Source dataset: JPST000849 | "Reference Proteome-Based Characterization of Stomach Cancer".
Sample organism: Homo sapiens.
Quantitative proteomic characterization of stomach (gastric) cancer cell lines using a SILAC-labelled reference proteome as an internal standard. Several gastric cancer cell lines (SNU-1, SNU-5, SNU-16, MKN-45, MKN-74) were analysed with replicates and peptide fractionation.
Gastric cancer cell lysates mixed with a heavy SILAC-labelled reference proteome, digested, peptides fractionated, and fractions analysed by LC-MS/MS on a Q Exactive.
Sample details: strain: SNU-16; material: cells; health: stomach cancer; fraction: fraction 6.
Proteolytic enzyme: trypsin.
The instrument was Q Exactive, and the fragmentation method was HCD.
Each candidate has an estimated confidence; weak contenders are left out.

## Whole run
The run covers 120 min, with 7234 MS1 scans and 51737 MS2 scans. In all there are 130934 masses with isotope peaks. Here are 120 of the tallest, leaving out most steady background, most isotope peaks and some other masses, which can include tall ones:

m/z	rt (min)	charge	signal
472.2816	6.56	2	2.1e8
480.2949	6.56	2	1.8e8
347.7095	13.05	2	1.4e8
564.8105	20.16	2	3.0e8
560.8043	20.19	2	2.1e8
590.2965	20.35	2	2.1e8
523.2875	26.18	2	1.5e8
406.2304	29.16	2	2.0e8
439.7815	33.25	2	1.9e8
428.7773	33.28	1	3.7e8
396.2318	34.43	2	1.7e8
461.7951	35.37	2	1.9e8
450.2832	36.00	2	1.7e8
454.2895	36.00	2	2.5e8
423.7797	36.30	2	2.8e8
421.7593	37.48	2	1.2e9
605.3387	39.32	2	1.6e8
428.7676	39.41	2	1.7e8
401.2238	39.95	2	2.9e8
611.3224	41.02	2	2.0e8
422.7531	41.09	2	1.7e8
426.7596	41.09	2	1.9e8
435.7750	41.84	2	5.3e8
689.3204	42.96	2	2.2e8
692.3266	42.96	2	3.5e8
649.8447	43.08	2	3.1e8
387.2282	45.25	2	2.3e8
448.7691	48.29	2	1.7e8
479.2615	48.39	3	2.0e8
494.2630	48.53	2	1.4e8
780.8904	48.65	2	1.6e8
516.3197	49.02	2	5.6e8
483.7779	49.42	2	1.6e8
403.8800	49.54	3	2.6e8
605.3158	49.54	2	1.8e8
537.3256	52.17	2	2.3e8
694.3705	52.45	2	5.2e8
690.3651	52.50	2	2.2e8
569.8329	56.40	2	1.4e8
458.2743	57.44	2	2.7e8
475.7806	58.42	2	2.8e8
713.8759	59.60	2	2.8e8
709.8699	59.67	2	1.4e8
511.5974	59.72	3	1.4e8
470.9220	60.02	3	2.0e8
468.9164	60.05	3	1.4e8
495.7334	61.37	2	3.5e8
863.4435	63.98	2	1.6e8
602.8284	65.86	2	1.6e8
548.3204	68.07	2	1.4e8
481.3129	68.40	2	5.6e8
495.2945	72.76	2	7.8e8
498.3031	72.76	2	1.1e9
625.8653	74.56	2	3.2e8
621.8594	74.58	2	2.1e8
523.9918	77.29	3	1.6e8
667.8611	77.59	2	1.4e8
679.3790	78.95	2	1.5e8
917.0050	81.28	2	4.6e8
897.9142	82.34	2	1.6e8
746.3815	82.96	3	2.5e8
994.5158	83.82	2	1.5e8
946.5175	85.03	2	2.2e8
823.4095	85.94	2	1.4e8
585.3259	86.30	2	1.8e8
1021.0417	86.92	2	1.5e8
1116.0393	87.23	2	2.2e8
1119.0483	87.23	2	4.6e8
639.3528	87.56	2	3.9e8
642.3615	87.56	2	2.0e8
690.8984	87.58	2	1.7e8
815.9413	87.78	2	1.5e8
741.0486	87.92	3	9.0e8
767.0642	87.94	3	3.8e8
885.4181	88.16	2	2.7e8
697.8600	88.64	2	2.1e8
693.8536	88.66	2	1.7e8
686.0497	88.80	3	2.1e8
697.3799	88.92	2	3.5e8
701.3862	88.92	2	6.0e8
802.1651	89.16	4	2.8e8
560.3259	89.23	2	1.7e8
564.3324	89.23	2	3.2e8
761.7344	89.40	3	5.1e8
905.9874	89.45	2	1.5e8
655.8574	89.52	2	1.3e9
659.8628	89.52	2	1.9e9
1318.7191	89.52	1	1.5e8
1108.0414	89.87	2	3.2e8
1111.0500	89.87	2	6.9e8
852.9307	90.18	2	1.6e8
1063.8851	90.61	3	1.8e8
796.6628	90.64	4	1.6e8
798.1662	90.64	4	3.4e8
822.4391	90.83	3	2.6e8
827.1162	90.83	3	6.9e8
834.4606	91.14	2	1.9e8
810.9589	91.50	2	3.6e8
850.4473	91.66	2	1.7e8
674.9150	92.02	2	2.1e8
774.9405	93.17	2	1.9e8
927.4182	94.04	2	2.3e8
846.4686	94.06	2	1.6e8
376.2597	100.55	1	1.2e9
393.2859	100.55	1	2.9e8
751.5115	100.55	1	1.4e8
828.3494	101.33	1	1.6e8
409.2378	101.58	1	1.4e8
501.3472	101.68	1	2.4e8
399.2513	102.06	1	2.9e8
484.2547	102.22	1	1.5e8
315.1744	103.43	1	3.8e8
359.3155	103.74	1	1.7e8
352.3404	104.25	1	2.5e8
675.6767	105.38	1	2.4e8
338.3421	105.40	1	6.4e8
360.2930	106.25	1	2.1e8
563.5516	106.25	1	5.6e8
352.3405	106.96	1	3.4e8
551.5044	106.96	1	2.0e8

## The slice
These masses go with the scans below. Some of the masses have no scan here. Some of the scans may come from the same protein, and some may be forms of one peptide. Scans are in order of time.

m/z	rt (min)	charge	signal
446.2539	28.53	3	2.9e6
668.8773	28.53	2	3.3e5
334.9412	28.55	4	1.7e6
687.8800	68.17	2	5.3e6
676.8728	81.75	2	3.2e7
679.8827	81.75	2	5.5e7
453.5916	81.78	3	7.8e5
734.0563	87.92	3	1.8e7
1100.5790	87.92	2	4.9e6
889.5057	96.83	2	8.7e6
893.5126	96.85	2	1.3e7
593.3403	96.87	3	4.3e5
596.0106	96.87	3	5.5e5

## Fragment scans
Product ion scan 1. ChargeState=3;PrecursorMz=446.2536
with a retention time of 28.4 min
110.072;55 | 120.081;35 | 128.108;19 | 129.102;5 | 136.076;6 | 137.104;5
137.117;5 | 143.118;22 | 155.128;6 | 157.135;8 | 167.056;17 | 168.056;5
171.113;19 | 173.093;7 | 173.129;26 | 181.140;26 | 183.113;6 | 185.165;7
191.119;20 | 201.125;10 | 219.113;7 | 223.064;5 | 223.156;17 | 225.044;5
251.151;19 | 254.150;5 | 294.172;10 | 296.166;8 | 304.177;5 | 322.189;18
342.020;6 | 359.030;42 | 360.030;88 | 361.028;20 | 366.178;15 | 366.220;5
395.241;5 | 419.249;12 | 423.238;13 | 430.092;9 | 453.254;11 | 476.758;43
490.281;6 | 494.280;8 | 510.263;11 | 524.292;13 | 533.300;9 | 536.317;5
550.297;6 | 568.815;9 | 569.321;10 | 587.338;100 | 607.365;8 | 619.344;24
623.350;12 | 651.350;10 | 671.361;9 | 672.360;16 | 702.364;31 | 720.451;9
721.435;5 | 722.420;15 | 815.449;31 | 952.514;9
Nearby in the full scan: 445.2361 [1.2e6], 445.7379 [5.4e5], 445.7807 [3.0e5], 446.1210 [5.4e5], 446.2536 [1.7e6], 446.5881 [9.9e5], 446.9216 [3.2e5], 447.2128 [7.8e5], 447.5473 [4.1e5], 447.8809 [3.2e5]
Peptide candidates:
1. VTAIHIDPATHR[Label:13C(6)] (0.99)
Protein: Fatty acid synthase (FASN, P49327)
Labelled peaks:
587.338  y5
110.072  imm H
476.758  y8^2+
702.364  y6
815.449  y7
173.129  a2
181.140  y1
619.344  y11^2+
251.151  internal-IH
322.189  internal-AIH
223.156  internal-IH-CO
366.178  internal-HID
423.238  internal-TAIH
524.292  y9-H2O^2+
419.249  y3
201.125  b2
294.172  y5^2+
569.321  y5-H2O
533.300  y9^2+
952.514  y8
568.815  y10^2+
173.093  internal-TA
183.113  b2-H2O
490.281  y4
254.150  b3-H2O

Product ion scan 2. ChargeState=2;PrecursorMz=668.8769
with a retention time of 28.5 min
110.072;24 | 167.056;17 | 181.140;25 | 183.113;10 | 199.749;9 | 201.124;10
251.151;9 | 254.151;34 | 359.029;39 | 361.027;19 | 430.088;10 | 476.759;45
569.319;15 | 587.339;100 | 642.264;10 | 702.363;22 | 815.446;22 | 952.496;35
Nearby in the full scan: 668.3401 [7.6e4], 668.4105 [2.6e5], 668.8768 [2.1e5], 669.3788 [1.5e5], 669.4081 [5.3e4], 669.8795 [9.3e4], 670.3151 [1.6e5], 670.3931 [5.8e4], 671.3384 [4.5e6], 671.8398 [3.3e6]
The same neutral mass as scan 1, in a different charge state and at about the same time. Shared peaks include scan 1's b2, y1, y5, y6, y7 and y8^2+.
Peptide candidates:
1. VTAIHIDPATHR[Label:13C(6)] (0.99)
Protein: Fatty acid synthase (FASN, P49327)
Labelled peaks:
587.339  y5
476.759  y8^2+
254.151  b3-H2O
181.140  y1
110.072  imm H
815.446  y7
702.363  y6
201.124  b2
183.113  b2-H2O
251.151  internal-IH

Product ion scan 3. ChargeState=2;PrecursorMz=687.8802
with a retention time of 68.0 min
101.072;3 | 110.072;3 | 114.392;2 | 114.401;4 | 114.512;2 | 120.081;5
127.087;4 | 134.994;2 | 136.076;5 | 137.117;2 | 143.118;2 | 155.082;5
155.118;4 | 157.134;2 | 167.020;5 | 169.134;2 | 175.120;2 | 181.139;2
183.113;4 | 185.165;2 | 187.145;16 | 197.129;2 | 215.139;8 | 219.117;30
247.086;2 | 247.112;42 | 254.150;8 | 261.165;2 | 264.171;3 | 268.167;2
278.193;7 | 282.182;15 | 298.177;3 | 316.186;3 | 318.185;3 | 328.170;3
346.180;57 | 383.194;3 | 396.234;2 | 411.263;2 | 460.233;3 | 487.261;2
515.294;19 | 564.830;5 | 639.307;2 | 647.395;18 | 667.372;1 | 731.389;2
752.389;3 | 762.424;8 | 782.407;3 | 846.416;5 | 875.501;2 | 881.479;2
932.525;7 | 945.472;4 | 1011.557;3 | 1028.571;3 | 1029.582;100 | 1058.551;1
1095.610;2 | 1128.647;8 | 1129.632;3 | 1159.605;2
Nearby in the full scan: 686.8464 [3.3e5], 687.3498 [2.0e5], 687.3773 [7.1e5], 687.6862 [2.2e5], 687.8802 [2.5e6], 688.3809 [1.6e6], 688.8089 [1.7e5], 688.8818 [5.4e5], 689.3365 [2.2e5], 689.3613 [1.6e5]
Peptide candidates:
1. M[Oxidation]VVPGLDGAQIPR[Label:13C(6)] (0.99)
Protein: Fatty acid synthase (FASN, P49327)
Labelled peaks:
1029.582  y10
346.180  b3
247.112  b2
219.117  a2
515.294  y10^2+
647.395  y6
282.182  b3-CH4SO
254.150  internal-VPG
762.424  y7
1128.647  y11
278.193  y2
932.525  y9
564.830  y11^2+
155.082  internal-PG
183.113  b2-CH4SO
127.087  internal-PG-CO
318.185  a3
328.170  b3-H2O
101.072  imm Q
383.194  internal-PGLD
268.167  internal-PGL
169.134  internal-VP-CO
197.129  internal-VP
181.139  y1
875.501  y8
261.165  y2-NH3

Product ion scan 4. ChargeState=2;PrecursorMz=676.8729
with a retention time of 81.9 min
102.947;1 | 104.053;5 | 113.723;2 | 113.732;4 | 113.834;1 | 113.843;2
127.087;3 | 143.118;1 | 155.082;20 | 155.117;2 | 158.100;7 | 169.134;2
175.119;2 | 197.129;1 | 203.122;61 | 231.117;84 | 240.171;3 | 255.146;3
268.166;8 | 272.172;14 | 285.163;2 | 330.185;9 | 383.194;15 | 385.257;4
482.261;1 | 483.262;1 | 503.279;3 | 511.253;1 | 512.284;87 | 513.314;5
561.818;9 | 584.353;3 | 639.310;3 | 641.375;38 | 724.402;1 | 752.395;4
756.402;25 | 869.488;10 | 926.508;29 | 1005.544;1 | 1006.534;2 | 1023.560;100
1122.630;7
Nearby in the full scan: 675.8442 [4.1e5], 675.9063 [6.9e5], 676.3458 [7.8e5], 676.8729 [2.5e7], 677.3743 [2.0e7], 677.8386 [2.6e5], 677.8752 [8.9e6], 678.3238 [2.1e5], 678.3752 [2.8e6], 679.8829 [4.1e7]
Peptide candidates:
1. MVVPGLDGAQIPR (0.99)
Protein: Fatty acid synthase (FASN, P49327)
Labelled peaks:
1023.560  y10
512.284  y10^2+
231.117  b2
203.122  a2
641.375  y6
926.508  y9
756.402  y7
155.082  internal-PG
383.194  internal-PGLD
272.172  y2
869.488  y8
561.818  y11^2+
330.185  b3
268.166  internal-PGL
1122.630  y11
513.314  y4
104.053  imm M
385.257  y3
255.146  y2-NH3
503.279  y10-H2O^2+
584.353  y5
127.087  internal-PG-CO
175.119  y1
169.134  internal-VP-CO
1006.534  y10-NH3
511.253  internal-PGLDGA
197.129  internal-VP
1005.544  y10-H2O

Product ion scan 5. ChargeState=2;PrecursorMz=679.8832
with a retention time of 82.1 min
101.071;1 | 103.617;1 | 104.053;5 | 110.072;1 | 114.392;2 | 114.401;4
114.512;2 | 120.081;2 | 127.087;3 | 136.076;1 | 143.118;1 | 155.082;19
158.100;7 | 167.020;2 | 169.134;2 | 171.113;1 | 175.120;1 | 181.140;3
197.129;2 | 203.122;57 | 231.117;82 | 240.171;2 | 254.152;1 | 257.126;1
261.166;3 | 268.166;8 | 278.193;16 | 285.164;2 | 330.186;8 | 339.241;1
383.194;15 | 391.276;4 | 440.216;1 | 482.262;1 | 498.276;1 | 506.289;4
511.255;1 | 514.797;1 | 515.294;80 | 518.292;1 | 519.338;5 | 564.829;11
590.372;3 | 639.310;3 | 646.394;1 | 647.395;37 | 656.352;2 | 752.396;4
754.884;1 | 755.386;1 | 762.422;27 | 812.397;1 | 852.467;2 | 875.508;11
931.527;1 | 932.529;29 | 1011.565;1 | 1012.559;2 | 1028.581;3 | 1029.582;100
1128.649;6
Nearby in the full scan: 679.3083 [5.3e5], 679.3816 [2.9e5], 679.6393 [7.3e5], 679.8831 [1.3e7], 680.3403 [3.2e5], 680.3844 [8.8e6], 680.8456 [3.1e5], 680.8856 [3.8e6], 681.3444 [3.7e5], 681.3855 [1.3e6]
Against scan 4, the neutral mass is about 6.02 Da heavier. The peaks in common include that scan's b2 and b3. Shifted by that mass: that scan's y1 to 181.140, y2 to 278.193, y3 to 391.276, y4 to 519.338, y5 to 590.372.
Peptide candidates:
1. MVVPGLDGAQIPR[Label:13C(6)] (0.99)
Protein: Fatty acid synthase (FASN, P49327)
Labelled peaks:
1029.582  y10
231.117  b2
515.294  y10^2+
203.122  a2
647.395  y6
932.529  y9
762.422  y7
155.082  internal-PG
278.193  y2
383.194  internal-PGLD
875.508  y8
564.829  y11^2+
268.166  internal-PGL
330.186  b3
1128.649  y11
519.338  y4
104.053  imm M
391.276  y3
506.289  y10-H2O^2+
590.372  y5
127.087  internal-PG-CO
261.166  y2-NH3
181.140  y1
1012.559  y10-NH3
169.134  internal-VP-CO
197.129  internal-VP
171.113  internal-GL
101.071  imm Q
440.216  internal-PGLDG
143.118  internal-GL-CO
511.255  internal-PGLDGA
257.126  internal-GAQ
1011.565  y10-H2O
254.152  internal-VPG

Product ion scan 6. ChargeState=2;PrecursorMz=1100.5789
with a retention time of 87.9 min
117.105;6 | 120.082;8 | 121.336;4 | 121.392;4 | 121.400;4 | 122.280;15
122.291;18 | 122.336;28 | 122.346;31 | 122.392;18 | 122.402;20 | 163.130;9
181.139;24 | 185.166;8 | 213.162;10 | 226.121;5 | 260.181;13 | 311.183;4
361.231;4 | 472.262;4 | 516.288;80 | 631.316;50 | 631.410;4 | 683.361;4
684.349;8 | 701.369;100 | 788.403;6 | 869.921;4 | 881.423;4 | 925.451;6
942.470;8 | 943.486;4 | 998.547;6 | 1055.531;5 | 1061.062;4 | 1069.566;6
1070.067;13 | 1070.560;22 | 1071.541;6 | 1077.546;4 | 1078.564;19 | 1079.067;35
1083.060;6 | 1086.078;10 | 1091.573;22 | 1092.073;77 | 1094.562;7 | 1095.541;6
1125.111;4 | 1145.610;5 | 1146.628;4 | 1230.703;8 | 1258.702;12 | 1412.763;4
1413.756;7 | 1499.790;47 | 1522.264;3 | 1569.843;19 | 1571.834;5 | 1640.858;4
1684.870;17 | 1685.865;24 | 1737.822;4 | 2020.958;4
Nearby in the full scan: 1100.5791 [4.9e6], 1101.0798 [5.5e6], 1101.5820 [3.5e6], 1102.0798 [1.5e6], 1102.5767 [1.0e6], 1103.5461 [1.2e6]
Peptide candidates:
1. R[Label:13C(6)]PTPQDSPIFLPVDDTSFR[Label:13C(6)] (0.99)
Protein: Fatty acid synthase (FASN, P49327)
Labelled peaks:
701.369  b6
516.288  y4
1092.073  precursor-NH3^2+
631.316  y5
1499.790  y13
1685.865  b15 isotope
181.139  y1
1091.573  precursor-H2O^2+
1569.843  b14
1684.870  b15
260.181  b2
1258.702  b11
163.130  y1-H2O
942.470  y8
684.349  b6-NH3
120.082  imm F
1230.703  a11
1413.756  y12 isotope
788.403  b7
925.451  y8-NH3
998.547  b9
226.121  internal-PQ
1145.610  b10
1412.763  y12
361.231  b3
311.183  y2-NH3
683.361  b6-H2O

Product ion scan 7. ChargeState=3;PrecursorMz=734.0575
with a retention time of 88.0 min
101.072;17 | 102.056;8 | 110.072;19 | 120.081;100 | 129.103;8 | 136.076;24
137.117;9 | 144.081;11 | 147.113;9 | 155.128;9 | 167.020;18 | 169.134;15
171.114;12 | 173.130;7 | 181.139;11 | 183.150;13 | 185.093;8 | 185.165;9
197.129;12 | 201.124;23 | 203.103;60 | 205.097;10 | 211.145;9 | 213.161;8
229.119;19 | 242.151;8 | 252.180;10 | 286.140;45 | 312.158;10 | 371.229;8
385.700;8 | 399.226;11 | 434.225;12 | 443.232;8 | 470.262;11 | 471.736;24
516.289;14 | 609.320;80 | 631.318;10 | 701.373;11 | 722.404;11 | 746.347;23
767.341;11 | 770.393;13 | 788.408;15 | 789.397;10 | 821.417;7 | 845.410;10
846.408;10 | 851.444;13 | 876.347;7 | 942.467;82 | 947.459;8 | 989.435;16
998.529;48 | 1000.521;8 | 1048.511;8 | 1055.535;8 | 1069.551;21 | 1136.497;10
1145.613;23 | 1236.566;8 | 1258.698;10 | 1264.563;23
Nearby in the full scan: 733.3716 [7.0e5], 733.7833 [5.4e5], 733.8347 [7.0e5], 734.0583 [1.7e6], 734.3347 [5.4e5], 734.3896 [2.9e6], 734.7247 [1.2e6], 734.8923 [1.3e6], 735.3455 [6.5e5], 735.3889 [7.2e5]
The same neutral mass as scan 6, at another charge and at about the same time. The peaks in common include scan 6's b7, b9, b10, b11, y1, y4, y5 and y8.
Peptide candidates:
1. R[Label:13C(6)]PTPQDSPIFLPVDDTSFR[Label:13C(6)] (0.99)
Protein: Fatty acid synthase (FASN, P49327)
Labelled peaks:
120.081  imm F
942.467  y8
998.529  b9
471.736  y8^2+
1145.613  b10
746.347  y6
101.072  imm Q
788.408  b7
516.289  y4
770.393  b7-H2O
434.225  b8-H2O^2+
701.373  b6
181.139  y1
846.408  y7 isotope
845.410  y7
1258.698  b11
631.318  y5
312.158  internal-PVD
385.700  b7-H2O^2+
443.232  b8^2+
1055.535  y9

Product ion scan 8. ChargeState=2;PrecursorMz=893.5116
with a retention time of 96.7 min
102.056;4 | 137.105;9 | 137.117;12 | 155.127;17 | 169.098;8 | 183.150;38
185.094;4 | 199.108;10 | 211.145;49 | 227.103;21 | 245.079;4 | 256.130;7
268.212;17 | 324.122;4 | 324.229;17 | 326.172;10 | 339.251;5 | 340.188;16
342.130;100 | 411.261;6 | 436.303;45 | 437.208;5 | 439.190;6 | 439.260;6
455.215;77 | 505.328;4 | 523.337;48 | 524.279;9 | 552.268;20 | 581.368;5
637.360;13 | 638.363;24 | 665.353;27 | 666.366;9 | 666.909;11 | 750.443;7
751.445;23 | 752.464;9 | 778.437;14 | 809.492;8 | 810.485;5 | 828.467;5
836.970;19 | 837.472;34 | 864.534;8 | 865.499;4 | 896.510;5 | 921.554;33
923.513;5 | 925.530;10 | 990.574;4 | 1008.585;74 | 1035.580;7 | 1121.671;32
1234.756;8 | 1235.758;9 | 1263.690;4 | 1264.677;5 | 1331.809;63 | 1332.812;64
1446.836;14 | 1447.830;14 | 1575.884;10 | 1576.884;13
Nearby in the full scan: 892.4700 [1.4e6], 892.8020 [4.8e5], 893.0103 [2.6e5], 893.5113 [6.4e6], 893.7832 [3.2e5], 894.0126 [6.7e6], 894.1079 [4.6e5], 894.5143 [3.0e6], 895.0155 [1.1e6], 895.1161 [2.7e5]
Peptide candidates:
1. LPEDPLLSGLLDSPALK[Label:13C(6)15N(2)] (0.99)
Protein: Fatty acid synthase (FASN, P49327)
Labelled peaks:
342.130  internal-PED
455.215  b4
1008.585  y10
1332.812  y13 isotope
1331.809  y13
211.145  b2
523.337  y5
436.303  y4
183.150  a2
837.472  y16^2+ isotope
921.554  y9
1121.671  y11
665.353  b6
638.363  y6
751.445  y7
227.103  internal-PE
552.268  b5
836.970  y16^2+
155.127  y1
268.212  y2
324.229  internal-PLL
340.188  b3
1447.830  y14 isotope
1446.836  y14
778.437  b7
637.360  a6
1576.884  y15 isotope
137.117  y1-H2O
1575.884  y15
326.172  internal-DPL
199.108  internal-PE-CO
1235.758  y12 isotope
864.534  y8
1234.756  y12
169.098  internal-PA
750.443  a7
256.130  internal-SPA
1035.580  b10
439.260  internal-DPLL
411.261  internal-PLLS
437.208  b4-H2O
581.368  internal-PLLSGL
339.251  y3
1263.690  b12
102.056  imm E
245.079  internal-ED
505.328  y5-H2O
990.574  y10-H2O
324.122  internal-PED-H2O
185.094  internal-SP

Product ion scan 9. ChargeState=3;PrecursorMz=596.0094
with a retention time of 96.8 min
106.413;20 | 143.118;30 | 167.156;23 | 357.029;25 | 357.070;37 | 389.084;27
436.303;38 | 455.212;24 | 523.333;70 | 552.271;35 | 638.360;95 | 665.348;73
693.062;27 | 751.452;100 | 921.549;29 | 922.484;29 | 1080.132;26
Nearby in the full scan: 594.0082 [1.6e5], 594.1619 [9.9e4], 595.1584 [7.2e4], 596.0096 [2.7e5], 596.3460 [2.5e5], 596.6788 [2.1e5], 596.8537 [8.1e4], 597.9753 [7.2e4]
Same neutral mass as scan 8, in a different charge state and at about the same time. Recurring here: that scan's b4, b5, b6, y4, y5, y6, y7 and y9.
Peptide candidates:
1. LPEDPLLSGLLDSPALK[Label:13C(6)15N(2)] (0.99)
Protein: Fatty acid synthase (FASN, P49327)
Labelled peaks:
751.452  y7
638.360  y6
665.348  b6
523.333  y5
436.303  y4
552.271  b5
921.549  y9
922.484  b9
455.212  b4

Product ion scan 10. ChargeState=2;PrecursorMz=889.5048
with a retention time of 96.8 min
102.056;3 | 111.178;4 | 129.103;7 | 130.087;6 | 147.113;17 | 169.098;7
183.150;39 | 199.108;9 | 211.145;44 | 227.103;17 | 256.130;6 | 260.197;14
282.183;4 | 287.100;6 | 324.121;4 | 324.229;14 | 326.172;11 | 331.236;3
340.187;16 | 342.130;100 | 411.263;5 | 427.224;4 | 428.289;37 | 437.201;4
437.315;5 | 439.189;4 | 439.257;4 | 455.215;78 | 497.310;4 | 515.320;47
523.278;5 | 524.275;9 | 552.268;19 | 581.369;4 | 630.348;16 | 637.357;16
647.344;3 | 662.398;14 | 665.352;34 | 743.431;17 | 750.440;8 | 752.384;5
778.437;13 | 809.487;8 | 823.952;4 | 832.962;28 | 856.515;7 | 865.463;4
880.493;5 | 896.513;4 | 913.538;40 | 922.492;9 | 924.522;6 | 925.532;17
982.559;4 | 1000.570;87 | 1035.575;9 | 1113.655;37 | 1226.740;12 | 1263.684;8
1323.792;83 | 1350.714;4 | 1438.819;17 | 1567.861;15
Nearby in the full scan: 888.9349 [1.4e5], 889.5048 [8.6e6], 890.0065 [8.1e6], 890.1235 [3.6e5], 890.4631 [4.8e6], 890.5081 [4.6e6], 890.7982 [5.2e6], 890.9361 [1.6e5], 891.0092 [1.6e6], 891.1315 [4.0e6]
Compared with scan 9, this peptide measures about 8.01 Da lighter. Recurring here: that scan's b4, b5, b6 and b9. Shifted by that mass: scan 9's y4 to 428.289, y5 to 515.320, y6 to 630.348, y7 to 743.431, y9 to 913.538.
Peptide candidates:
1. LPEDPLLSGLLDSPALK (0.99)
Protein: Fatty acid synthase (FASN, P49327)
Labelled peaks:
342.130  internal-PED
1000.570  y10
1323.792  y13
455.215  b4
515.320  y5
211.145  b2
913.538  y9
183.150  a2
1113.655  y11
428.289  y4
665.352  b6
832.962  y16^2+
552.268  b5
227.103  internal-PE
1438.819  y14
743.431  y7
147.113  y1
630.348  y6
637.357  a6
340.187  b3
1567.861  y15
324.229  internal-PLL
260.197  y2
662.398  y13^2+
778.437  b7
1226.740  y12
326.172  internal-DPL
922.492  b9
1035.575  b10
524.275  a5
199.108  internal-PE-CO
1263.684  b12
750.440  a7
856.515  y8
129.103  y1-H2O
169.098  internal-PA
130.087  y1-NH3
256.130  internal-SPA
411.263  y4-NH3
880.493  precursor-H2O^2+
282.183  internal-PAL
865.463  b8
823.952  y16-H2O^2+
896.513  y9-NH3
437.201  b4-H2O
439.257  internal-DPLL
982.559  y10-H2O
581.369  internal-PLLSGL
324.121  internal-PED-H2O
1350.714  b13
497.310  y5-H2O
331.236  y3
102.056  imm E
647.344  b6-H2O

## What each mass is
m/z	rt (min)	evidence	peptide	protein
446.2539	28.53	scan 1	VTAIHIDPATHR[Label:13C(6)]	FASN
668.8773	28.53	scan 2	VTAIHIDPATHR[Label:13C(6)]	FASN
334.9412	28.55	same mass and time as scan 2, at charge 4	VTAIHIDPATHR[Label:13C(6)]	FASN
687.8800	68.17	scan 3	M[Oxidation]VVPGLDGAQIPR[Label:13C(6)]	FASN
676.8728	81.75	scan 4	MVVPGLDGAQIPR	FASN
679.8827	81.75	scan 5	MVVPGLDGAQIPR[Label:13C(6)]	FASN
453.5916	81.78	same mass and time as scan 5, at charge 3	MVVPGLDGAQIPR[Label:13C(6)]	FASN
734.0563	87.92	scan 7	R[Label:13C(6)]PTPQDSPIFLPVDDTSFR[Label:13C(6)]	FASN
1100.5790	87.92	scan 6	R[Label:13C(6)]PTPQDSPIFLPVDDTSFR[Label:13C(6)]	FASN
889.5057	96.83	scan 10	LPEDPLLSGLLDSPALK	FASN
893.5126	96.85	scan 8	LPEDPLLSGLLDSPALK[Label:13C(6)15N(2)]	FASN
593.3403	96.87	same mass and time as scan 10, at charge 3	LPEDPLLSGLLDSPALK	FASN
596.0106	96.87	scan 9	LPEDPLLSGLLDSPALK[Label:13C(6)15N(2)]	FASN

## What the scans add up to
- Scans 1, 2, 3, 4, 5, 6, 7, 8, 9 and 10: 4 peptides of Fatty acid synthase (FASN, P49327). These scans cover residues 1052-1063, 1159-1171, 1209-1225 and 1405-1423 of its 2511 residues.